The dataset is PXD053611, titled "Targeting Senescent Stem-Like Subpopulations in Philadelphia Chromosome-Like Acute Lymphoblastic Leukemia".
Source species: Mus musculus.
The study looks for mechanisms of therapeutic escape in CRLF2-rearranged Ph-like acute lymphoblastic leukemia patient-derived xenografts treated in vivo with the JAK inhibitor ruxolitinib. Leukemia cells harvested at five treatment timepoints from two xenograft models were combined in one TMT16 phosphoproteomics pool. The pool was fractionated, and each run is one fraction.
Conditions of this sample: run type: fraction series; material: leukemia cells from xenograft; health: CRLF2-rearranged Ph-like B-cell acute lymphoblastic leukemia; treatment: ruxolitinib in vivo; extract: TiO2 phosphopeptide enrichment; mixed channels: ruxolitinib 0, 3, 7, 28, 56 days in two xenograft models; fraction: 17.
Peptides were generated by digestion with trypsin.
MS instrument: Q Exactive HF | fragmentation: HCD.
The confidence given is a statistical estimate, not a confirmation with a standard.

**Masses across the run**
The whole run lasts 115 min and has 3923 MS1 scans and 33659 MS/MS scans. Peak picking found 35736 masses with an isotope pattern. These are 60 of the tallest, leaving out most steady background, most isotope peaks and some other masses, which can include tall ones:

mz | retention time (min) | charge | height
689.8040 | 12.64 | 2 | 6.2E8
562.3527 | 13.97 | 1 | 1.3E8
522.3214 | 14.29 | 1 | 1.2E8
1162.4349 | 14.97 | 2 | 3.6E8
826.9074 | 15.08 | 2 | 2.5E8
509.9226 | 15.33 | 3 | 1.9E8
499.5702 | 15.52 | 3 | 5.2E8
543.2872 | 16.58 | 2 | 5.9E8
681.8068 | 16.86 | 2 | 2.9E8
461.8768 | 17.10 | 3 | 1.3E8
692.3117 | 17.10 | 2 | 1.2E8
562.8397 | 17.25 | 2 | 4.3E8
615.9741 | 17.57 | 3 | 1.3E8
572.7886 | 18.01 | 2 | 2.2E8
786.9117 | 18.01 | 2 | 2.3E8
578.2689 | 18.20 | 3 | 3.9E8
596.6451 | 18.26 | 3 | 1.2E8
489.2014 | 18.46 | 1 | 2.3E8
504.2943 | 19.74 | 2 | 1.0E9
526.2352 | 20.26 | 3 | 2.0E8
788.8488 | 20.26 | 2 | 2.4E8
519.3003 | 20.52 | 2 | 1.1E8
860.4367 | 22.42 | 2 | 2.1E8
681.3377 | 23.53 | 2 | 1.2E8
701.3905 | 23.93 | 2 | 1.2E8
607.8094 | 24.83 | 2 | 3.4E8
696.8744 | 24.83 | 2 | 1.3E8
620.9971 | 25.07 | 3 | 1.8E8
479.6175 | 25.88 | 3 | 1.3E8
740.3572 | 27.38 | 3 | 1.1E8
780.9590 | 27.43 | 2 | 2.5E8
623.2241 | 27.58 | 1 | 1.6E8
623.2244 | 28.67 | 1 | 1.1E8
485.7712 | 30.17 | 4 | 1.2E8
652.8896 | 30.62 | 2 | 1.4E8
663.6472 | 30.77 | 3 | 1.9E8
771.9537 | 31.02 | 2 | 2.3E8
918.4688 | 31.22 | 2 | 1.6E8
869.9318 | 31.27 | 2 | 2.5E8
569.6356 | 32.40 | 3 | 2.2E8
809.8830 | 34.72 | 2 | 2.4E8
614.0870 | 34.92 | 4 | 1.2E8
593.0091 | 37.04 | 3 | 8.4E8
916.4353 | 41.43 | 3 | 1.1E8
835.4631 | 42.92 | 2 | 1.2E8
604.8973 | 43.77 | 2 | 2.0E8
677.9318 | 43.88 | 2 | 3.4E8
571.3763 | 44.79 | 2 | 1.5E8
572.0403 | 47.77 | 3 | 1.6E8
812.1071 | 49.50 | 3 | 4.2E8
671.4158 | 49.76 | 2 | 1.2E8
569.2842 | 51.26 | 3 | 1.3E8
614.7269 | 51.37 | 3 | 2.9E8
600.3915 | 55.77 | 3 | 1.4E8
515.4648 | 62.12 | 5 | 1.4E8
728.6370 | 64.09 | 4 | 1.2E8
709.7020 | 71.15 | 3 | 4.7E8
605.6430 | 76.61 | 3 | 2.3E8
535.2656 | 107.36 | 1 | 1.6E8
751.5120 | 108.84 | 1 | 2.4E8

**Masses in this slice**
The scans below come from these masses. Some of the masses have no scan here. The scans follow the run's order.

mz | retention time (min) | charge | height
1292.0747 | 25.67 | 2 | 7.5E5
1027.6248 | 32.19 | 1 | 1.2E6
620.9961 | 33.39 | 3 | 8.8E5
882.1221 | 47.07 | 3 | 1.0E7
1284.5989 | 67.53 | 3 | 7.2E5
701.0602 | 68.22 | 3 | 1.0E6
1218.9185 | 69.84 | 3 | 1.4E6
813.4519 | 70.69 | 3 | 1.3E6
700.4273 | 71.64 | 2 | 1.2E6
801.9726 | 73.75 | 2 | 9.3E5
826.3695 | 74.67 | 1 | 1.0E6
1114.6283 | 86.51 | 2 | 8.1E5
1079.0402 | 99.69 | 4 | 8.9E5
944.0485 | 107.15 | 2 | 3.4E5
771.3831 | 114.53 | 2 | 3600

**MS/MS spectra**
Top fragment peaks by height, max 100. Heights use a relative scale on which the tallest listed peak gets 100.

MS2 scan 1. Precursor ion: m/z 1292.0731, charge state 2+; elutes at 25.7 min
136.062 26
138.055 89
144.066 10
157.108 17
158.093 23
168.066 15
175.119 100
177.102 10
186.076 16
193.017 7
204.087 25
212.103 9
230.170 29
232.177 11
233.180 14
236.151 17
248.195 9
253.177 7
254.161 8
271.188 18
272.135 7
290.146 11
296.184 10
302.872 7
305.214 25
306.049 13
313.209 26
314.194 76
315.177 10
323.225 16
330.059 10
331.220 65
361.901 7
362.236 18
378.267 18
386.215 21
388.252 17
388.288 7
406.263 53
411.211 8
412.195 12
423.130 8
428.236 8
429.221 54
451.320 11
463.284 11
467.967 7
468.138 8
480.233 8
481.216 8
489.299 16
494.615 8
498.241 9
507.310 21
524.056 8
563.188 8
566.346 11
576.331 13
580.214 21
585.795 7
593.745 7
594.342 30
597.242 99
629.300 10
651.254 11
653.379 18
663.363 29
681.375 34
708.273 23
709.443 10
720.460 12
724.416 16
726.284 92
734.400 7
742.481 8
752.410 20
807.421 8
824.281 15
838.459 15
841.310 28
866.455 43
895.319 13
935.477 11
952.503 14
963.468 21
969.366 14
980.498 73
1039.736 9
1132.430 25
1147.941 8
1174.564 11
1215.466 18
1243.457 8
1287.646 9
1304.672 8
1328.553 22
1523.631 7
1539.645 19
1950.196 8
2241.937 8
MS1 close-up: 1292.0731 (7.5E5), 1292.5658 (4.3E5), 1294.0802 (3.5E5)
Possible peptides:
#1 (+304.21)-TTSSANNPNLM(+15.99)YQDEC(+47.98)DRR (probable, 90%)
Fragment assignments: 175.12 = y1, 331.22 = y2, 597.24 = y4, 726.28 = y5, 841.31 = y6, 969.37 = y7, 1132.43 = y8, 406.26 = b1, 507.31 = b2, 594.34 = b3, 681.38 = b4, 752.41 = b5, 866.46 = b6, 980.50 = b7, 1304.67 = b10, 157.11 = y1-H2O, 158.09 = y1-NH3, 313.21 = y2-H2O, 314.19 = y2-NH3, 428.24 = y3-H2O, 429.22 = y3-NH3, 580.21 = y4-NH3, 708.27 = y5-H2O, 824.28 = y6-NH3, 1215.47 = y9-CH4SO, 1328.55 = y10-CH4SO, 1539.65 = y12-CH4SO, 489.30 = b2-H2O, 576.33 = b3-H2O, 663.36 = b4-H2O, 734.40 = b5-H2O, 963.47 = b7-NH3, 1174.56 = b9-NH3, 1287.65 = b10-NH3, 378.27 = a1, 566.35 = a3, 653.38 = a4, 724.42 = a5, 838.46 = a6, 952.50 = a7, 212.10 = NP internal, 272.14 = DR internal, 423.13 = C(+47.98)DR internal, 305.21 = whole tag

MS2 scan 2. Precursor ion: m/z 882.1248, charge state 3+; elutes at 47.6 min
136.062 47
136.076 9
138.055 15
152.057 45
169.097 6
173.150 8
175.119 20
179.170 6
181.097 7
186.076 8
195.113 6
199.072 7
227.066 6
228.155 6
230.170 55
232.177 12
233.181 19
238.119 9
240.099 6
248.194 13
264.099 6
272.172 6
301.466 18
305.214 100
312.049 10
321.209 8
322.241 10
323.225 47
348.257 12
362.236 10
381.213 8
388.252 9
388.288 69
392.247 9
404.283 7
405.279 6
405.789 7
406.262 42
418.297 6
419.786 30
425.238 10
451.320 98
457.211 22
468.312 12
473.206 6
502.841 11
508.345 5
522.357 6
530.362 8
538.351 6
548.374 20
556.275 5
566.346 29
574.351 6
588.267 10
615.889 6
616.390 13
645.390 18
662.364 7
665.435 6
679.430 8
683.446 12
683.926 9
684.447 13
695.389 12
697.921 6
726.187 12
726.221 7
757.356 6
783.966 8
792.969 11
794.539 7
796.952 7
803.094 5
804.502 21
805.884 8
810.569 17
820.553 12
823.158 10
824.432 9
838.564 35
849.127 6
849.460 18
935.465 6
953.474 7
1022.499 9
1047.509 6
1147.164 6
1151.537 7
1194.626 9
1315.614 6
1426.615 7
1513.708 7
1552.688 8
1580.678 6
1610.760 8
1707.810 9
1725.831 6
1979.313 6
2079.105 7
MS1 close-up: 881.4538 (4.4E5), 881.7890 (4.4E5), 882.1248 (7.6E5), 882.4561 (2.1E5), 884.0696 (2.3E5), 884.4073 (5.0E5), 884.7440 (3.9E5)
Possible peptides:
#1 (+304.21)-TK(+304.21)PPPTYES(+79.97)EEEDK(+304.21) at M+2 (possible, 55%)
#2 (+304.21)-TK(+304.21)PPPTY(+79.97)ESEEEDK(+304.21) at M+2 (possible, 40%)
The fragments leave the site open.
Fragment assignments (first sequence): 451.32 = y1, 566.35 = y2, 695.39 = y3, 824.43 = y4, 953.47 = y5, 406.26 = b1, 838.56 = b2, 419.79 = b2++, 468.31 = b3++, 615.89 = b6++, 935.47 = y5-H2O, 1022.50 = y6-H3PO4, 1151.54 = y7-H3PO4, 820.55 = b2-H2O, 810.57 = a2, 556.28 = PPPTY internal, 588.27 = PPTYE internal, 136.08 = immonium Y, 305.21 = whole tag, 616.39 = b6++ isotope

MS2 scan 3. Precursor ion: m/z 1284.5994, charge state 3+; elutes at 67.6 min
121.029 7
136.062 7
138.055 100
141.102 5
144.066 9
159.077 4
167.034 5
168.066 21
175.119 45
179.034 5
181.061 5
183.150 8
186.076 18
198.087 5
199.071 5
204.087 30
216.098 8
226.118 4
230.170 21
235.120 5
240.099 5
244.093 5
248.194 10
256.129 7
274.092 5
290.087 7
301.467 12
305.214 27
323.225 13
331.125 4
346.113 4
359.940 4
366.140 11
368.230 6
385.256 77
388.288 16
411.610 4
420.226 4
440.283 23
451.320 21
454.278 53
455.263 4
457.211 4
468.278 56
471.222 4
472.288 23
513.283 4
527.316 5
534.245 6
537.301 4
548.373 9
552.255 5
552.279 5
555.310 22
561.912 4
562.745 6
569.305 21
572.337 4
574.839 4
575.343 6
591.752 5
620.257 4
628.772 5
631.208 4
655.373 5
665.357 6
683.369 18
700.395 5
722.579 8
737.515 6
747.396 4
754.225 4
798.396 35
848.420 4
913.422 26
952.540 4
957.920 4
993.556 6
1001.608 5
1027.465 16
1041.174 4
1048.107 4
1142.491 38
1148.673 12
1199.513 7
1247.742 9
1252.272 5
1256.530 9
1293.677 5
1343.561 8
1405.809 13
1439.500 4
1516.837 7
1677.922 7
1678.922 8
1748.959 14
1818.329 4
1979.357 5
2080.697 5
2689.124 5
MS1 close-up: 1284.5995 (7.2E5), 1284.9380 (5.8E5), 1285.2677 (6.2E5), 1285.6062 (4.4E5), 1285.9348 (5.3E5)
Possible peptides:
#1 (+304.21)-YSQDDNDGGSSSSGASSVAGSQGTVFK(+304.21)DS(+79.97)PLR (confident, 99%)
Fragment assignments: 175.12 = y1, 385.26 = y3, 552.26 = y4, 468.28 = b1, 555.31 = b2, 683.37 = b3, 798.40 = b4, 913.42 = b5, 1027.47 = b6, 1142.49 = b7, 1199.51 = b8, 1256.53 = b9, 1343.56 = b10, 368.23 = y3-NH3, 454.28 = y4-H3PO4, 534.25 = y4-H2O, 569.31 = y5-H3PO4, 1001.61 = y6-H3PO4, 1148.67 = y7-H3PO4, 574.84 = y7-H3PO4++, 1247.74 = y8-H3PO4, 1405.81 = y10-H3PO4, 1677.92 = y13-H3PO4, 1748.96 = y14-H3PO4, 537.30 = b2-H2O, 665.36 = b3-H2O, 440.28 = a1, 527.32 = a2, 655.37 = a3, 159.08 = AS internal, 198.09 = SQ-H2O internal, 216.10 = SQ internal, 244.09 = QD internal, 331.13 = SQD internal, 305.21 = whole tag, 1678.92 = y13-H3PO4 isotope

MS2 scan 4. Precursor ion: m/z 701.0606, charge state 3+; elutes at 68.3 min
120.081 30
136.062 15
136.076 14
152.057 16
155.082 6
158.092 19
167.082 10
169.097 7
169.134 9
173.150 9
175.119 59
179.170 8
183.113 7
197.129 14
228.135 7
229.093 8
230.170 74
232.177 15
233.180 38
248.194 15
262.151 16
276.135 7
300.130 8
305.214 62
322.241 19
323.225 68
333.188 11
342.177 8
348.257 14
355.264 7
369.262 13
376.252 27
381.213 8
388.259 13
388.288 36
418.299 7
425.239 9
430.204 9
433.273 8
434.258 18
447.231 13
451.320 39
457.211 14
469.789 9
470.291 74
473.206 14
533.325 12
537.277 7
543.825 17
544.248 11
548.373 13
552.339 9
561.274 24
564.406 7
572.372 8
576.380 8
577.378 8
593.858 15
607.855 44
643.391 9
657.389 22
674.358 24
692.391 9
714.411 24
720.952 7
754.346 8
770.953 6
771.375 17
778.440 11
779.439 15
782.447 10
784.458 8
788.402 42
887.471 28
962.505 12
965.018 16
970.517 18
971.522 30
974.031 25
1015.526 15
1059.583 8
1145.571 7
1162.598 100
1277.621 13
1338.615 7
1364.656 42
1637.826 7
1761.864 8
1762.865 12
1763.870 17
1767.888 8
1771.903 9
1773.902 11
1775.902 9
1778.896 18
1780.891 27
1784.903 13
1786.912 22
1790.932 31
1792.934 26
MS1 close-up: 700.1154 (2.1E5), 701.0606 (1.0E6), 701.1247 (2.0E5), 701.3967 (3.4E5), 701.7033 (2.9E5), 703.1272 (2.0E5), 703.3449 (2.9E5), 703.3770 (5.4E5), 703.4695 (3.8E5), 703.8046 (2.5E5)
Possible peptides:
#1 (+304.21)-K(+304.21)SDFQVNLNNASR (confident, 99%)
Fragment assignments: 175.12 = y1, 262.15 = y2, 333.19 = y3, 447.23 = y4, 561.27 = y5, 674.36 = y6, 788.40 = y7, 887.47 = y8, 1015.53 = y9, 1162.60 = y10, 1277.62 = y11, 1364.66 = y12, 369.26 = b1++, 470.29 = b3++, 543.83 = b4++, 607.86 = b5++, 657.39 = b6++, 714.41 = b7++, 770.95 = b8++, 158.09 = y1-NH3, 430.20 = y4-NH3, 544.25 = y5-NH3, 771.38 = y7-NH3, 1145.57 = y10-NH3, 300.13 = NNA internal, 342.18 = QVN internal, 120.08 = immonium F, 305.21 = whole tag

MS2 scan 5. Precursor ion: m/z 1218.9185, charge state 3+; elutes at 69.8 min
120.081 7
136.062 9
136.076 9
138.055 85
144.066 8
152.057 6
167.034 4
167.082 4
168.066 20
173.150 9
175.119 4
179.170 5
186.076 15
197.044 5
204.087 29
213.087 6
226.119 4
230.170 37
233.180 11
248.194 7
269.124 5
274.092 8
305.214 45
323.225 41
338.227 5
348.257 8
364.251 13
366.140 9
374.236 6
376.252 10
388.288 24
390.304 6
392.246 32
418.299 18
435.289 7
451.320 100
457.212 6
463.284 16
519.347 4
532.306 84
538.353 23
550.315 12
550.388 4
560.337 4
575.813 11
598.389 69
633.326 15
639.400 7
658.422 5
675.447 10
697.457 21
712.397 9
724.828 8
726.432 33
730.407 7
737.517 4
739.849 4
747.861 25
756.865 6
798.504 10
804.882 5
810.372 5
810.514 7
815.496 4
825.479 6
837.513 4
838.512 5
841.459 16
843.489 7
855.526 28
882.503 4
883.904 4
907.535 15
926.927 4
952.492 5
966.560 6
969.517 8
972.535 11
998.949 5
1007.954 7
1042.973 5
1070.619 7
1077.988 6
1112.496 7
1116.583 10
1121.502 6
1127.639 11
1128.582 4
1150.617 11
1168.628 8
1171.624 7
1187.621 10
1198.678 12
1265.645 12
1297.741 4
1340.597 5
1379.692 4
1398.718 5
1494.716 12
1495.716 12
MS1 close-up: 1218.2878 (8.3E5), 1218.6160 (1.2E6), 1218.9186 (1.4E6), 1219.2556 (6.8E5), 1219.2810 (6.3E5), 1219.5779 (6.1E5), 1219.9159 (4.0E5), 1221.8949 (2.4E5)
Possible peptides:
#1 (+304.21)-LTRYS(+79.97)QDDNDGGSSSSGASSVAGSQGTVFK(+304.21) at M+1 (confident, 99%)
Fragment assignments: 451.32 = y1, 598.39 = y2, 697.46 = y3, 798.50 = y4, 855.53 = y5, 1070.62 = y7, 1127.64 = y8, 1198.68 = y9, 1297.74 = y10, 418.30 = b1, 519.35 = b2, 675.45 = b3, 338.23 = b3++, 838.51 = b4, 837.51 = y5-H2O, 966.56 = y6-NH3, 658.42 = b3-NH3, 907.54 = b5-H3PO4, 1150.62 = b7-H3PO4, 575.81 = b7-H3PO4++, 1265.65 = b8-H3PO4, 633.33 = b8-H3PO4++, 1379.69 = b9-H3PO4, 1494.72 = b10-H3PO4, 747.86 = b10-H3PO4++, 804.88 = b12-H3PO4++, 1042.97 = b18-H3PO4++, 390.30 = a1, 810.51 = a4, 120.08 = immonium F, 136.08 = immonium Y, 305.21 = whole tag, 1495.72 = b10-H3PO4 isotope

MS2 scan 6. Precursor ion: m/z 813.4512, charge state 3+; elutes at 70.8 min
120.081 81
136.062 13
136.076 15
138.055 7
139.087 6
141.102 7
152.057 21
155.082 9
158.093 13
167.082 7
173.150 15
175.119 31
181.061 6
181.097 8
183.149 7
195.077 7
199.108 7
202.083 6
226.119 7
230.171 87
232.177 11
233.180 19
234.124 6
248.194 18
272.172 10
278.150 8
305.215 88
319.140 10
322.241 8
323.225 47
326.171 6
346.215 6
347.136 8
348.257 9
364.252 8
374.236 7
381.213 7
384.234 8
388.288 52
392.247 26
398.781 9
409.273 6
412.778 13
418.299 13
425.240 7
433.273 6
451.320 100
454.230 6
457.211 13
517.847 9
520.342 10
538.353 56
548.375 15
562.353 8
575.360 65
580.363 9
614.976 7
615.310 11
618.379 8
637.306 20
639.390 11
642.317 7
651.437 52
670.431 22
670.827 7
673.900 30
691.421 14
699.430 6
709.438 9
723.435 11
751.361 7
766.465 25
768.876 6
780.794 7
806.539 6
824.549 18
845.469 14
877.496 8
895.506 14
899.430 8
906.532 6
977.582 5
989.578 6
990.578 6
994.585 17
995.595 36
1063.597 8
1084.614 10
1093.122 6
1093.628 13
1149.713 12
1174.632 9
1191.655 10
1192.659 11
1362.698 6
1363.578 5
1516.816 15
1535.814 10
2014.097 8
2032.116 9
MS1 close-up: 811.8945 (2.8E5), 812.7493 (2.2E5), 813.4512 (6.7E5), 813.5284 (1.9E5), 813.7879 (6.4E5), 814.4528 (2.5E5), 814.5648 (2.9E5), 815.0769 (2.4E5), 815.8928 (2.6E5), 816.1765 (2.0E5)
Possible peptides:
#1 (+304.21)-SK(+304.21)PLDQS(+79.97)VEDLSK(+304.21) (confident, 99%)
Fragment assignments: 451.32 = y1, 538.35 = y2, 651.44 = y3, 766.47 = y4, 895.51 = y5, 392.25 = b1, 824.55 = b2, 412.78 = b2++, 517.85 = b4++, 1149.71 = b5, 575.36 = b5++, 639.39 = b6++, 520.34 = y2-H2O, 877.50 = y5-H2O, 1063.60 = y7-H3PO4, 1191.66 = y8-H3PO4, 1516.82 = y11-H3PO4, 806.54 = b2-H2O, 673.90 = b7-H3PO4++, 723.44 = b8-H3PO4++, 845.47 = b10-H3PO4++, 364.25 = a1, 780.79 = precursor-H3PO4+++, 326.17 = PLD internal, 454.23 = PLDQ internal, 305.22 = whole tag, 1192.66 = y8-H3PO4 isotope

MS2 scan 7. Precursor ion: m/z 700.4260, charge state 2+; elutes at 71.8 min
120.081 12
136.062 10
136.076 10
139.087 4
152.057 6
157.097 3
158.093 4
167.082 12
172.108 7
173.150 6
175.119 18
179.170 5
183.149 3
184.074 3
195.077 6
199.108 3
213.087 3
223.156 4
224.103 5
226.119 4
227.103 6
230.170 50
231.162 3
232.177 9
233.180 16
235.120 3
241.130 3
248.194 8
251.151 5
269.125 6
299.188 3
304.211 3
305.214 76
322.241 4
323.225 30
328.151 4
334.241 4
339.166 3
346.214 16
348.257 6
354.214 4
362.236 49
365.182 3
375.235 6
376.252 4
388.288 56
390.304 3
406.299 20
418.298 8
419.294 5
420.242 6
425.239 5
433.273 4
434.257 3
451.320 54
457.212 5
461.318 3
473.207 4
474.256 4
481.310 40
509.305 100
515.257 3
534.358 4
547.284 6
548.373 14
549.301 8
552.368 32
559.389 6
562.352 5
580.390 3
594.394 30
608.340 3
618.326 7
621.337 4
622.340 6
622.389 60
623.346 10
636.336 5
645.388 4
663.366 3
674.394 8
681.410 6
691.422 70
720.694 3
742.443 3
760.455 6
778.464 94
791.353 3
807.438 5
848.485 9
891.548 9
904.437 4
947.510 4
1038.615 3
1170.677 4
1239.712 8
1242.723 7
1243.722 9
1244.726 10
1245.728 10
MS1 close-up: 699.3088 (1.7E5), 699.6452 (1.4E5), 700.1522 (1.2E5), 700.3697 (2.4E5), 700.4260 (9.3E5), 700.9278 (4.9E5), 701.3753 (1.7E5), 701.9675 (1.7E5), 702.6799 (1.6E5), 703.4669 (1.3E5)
Possible peptides:
#1 (+304.21)-GFLPETK(+304.21) (confident, 99%)
Fragment assignments: 451.32 = y1, 552.37 = y2, 681.41 = y3, 778.46 = y4, 891.55 = y5, 1038.62 = y6, 362.24 = b1, 509.31 = b2, 622.39 = b3, 848.49 = b5, 534.36 = y2-H2O, 760.46 = y4-H2O, 334.24 = a1, 481.31 = a2, 594.39 = a3, 691.42 = precursor-H2O++, 199.11 = PE-CO internal, 227.10 = PE internal, 328.15 = PET internal, 120.08 = immonium F, 305.21 = whole tag

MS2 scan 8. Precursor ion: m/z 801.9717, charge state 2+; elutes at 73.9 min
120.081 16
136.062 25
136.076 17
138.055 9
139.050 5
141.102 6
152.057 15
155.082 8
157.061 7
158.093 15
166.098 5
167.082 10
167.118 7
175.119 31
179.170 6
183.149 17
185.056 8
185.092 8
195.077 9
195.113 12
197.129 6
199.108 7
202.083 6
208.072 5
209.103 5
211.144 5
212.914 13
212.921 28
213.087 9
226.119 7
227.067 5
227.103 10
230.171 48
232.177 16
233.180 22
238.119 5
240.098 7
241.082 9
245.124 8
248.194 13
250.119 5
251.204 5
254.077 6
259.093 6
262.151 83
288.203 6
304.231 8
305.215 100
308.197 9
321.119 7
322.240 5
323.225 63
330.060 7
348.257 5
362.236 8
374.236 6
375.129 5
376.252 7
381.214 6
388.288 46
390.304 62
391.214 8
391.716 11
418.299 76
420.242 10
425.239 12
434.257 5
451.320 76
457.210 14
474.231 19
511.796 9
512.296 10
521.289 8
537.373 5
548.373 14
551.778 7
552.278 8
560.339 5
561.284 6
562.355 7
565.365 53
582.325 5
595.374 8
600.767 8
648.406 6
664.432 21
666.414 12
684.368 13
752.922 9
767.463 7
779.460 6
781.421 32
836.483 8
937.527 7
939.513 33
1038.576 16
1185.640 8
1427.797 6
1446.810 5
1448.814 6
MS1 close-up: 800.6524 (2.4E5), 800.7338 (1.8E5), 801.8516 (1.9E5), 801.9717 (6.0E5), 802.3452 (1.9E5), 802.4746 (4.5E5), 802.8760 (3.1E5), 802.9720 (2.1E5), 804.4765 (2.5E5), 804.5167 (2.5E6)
Possible peptides:
#1 (+304.21)-IFTTGDVNK(+304.21) (confident, 99%)
Fragment assignments: 451.32 = y1, 664.43 = y3, 779.46 = y4, 836.48 = y5, 937.53 = y6, 1185.64 = y8, 418.30 = b1, 565.37 = b2, 666.41 = b3, 767.46 = b4, 939.51 = b6, 1038.58 = b7, 648.41 = b3-H2O, 390.30 = a1, 537.37 = a2, 120.08 = immonium F, 305.22 = whole tag

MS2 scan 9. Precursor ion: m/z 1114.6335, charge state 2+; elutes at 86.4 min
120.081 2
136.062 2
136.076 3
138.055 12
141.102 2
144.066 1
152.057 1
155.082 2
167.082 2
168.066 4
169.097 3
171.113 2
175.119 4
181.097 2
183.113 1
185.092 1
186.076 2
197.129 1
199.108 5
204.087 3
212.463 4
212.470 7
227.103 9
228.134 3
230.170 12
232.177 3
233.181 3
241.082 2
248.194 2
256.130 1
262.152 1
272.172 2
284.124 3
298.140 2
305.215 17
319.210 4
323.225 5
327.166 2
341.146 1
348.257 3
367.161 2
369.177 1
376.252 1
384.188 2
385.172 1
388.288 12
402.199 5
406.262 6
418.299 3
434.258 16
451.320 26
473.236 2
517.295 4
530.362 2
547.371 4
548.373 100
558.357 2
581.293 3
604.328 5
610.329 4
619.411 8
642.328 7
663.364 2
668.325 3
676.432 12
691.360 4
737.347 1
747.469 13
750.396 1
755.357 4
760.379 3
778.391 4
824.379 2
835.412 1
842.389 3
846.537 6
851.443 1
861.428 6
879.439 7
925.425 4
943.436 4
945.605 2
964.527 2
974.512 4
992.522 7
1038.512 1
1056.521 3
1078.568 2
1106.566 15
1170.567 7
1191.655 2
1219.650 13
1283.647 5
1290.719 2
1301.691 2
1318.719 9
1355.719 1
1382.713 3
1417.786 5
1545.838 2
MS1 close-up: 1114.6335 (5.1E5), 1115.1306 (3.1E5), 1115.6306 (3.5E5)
Possible peptides:
#1 (+304.21)-EM(+15.99)SSSTLNLVVAGAPK(+304.21) (confident, 99%)
Fragment assignments: 451.32 = y1, 548.37 = y2, 619.41 = y3, 676.43 = y4, 747.47 = y5, 846.54 = y6, 945.61 = y7, 434.26 = b1, 581.29 = b2, 668.33 = b3, 755.36 = b4, 842.39 = b5, 943.44 = b6, 1056.52 = b7, 1170.57 = b8, 1283.65 = b9, 1382.71 = b10, 530.36 = y2-H2O, 517.30 = b2-CH4SO, 604.33 = b3-CH4SO, 691.36 = b4-CH4SO, 737.35 = b4-H2O, 778.39 = b5-CH4SO, 824.38 = b5-H2O, 879.44 = b6-CH4SO, 925.43 = b6-H2O, 992.52 = b7-CH4SO, 1038.51 = b7-H2O, 1106.57 = b8-CH4SO, 1219.65 = b9-CH4SO, 1318.72 = b10-CH4SO, 1417.79 = b11-CH4SO, 1545.84 = b13-CH4SO, 406.26 = a1, 141.10 = AP-CO internal, 169.10 = AP internal, 171.11 = VA internal, 228.13 = LN internal, 305.22 = whole tag

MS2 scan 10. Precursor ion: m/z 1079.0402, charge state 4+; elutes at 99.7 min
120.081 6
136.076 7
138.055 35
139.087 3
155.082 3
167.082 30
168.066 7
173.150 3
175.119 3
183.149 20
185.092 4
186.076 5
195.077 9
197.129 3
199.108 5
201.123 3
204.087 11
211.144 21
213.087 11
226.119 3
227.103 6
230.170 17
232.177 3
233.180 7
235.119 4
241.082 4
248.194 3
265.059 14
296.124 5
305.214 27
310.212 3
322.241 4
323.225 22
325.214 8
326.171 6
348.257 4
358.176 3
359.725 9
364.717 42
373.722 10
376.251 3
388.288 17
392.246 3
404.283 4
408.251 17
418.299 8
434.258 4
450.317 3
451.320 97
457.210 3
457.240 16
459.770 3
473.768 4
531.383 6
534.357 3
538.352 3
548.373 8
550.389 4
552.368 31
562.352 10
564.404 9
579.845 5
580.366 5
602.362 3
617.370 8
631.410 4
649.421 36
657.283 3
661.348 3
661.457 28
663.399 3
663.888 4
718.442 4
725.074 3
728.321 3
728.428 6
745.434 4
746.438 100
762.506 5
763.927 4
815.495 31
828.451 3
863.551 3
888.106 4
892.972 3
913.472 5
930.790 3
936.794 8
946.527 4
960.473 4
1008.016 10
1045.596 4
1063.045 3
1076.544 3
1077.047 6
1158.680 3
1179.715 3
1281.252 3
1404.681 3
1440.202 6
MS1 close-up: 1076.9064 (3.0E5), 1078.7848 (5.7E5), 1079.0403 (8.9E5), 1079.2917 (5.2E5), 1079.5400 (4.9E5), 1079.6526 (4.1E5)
Possible peptides:
#1 (+304.21)-ERVQEVLVS(+79.97)AEEETEHPGNSATEALPLVPS(+79.97)PTK(+304.21) at M+1 (confident, 99%)
Fragment assignments: 451.32 = y1, 552.37 = y2, 649.42 = y3, 325.21 = y3++, 913.47 = y5, 457.24 = y5++, 434.26 = b1, 946.53 = b5, 473.77 = b5++, 1045.60 = b6, 1158.68 = b7, 579.85 = b7++, 534.36 = y2-H2O, 631.41 = y3-H2O, 718.44 = y4-H3PO4, 359.73 = y4-H3PO4++, 815.50 = y5-H3PO4, 408.25 = y5-H3PO4++, 663.89 = b9-H3PO4++, 763.93 = b11-H3PO4++, 828.45 = b12-H3PO4++, 892.97 = b13-H3PO4++, 1008.02 = b15-H3PO4++, 1076.54 = b16-H3PO4++, 1404.68 = b23-H3PO4++, 1440.20 = b24-H3PO4++, 310.21 = PLV internal, 305.21 = whole tag, 1077.05 = b16-H3PO4++ isotope

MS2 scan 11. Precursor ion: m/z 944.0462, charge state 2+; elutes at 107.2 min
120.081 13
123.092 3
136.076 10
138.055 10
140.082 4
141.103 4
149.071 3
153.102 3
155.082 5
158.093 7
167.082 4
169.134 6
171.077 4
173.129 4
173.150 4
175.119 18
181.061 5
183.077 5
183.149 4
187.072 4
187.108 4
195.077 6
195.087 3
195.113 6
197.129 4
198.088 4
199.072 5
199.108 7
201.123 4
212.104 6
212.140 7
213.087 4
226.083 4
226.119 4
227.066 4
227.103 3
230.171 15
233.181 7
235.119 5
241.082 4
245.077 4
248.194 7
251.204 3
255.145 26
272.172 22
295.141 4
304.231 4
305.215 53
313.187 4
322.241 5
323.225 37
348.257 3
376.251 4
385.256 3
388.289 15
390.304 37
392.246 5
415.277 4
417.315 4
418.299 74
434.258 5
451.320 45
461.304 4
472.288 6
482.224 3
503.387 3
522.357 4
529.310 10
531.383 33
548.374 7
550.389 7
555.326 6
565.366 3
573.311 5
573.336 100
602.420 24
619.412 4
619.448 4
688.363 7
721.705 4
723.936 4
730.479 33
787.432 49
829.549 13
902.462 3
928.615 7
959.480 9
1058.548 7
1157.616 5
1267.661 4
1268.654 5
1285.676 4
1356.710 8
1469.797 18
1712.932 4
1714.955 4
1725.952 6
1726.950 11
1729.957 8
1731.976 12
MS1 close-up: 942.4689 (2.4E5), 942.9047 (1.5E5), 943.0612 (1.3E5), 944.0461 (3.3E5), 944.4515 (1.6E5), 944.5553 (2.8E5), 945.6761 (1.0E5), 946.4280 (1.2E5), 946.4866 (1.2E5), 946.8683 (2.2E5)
Possible peptides:
#1 (+304.21)-ILAQVVGDVDTSLPR (confident, 99%)
Fragment assignments: 175.12 = y1, 272.17 = y2, 385.26 = y3, 472.29 = y4, 573.34 = y5, 688.36 = y6, 787.43 = y7, 902.46 = y8, 959.48 = y9, 1058.55 = y10, 1157.62 = y11, 1285.68 = y12, 1356.71 = y13, 1469.80 = y14, 418.30 = b1, 531.38 = b2, 602.42 = b3, 730.48 = b4, 829.55 = b5, 928.62 = b6, 158.09 = y1-NH3, 255.15 = y2-NH3, 555.33 = y5-H2O, 1267.66 = y12-H2O, 1268.65 = y12-NH3, 390.30 = a1, 503.39 = a2, 173.13 = SL-CO internal, 201.12 = SL internal, 313.19 = LAQ internal, 305.22 = whole tag

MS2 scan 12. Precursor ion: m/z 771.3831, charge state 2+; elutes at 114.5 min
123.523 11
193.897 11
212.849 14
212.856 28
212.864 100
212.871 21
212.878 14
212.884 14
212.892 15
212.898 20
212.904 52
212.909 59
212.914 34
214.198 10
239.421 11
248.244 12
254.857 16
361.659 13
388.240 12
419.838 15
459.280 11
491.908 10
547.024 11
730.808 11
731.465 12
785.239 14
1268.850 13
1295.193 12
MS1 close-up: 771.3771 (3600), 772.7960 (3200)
Possible peptides: no reliable match

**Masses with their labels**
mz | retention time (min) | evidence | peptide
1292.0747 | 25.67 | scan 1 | (+304.21)-TTSSANNPNLM(+15.99)YQDEC(+47.98)DRR
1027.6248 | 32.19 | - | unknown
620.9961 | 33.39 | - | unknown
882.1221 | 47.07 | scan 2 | (+304.21)-TK(+304.21)PPPTYES(+79.97)EEEDK(+304.21) at M+2 (site uncertain)
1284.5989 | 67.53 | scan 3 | (+304.21)-YSQDDNDGGSSSSGASSVAGSQGTVFK(+304.21)DS(+79.97)PLR
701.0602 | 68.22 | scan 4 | (+304.21)-K(+304.21)SDFQVNLNNASR
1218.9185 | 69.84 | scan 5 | (+304.21)-LTRYS(+79.97)QDDNDGGSSSSGASSVAGSQGTVFK(+304.21) at M+1
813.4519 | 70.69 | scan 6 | (+304.21)-SK(+304.21)PLDQS(+79.97)VEDLSK(+304.21)
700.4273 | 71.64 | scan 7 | (+304.21)-GFLPETK(+304.21)
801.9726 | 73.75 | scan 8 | (+304.21)-IFTTGDVNK(+304.21)
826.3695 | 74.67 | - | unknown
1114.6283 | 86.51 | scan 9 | (+304.21)-EM(+15.99)SSSTLNLVVAGAPK(+304.21)
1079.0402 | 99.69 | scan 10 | (+304.21)-ERVQEVLVS(+79.97)AEEETEHPGNSATEALPLVPS(+79.97)PTK(+304.21) at M+1
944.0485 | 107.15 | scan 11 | (+304.21)-ILAQVVGDVDTSLPR
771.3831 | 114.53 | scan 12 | unknown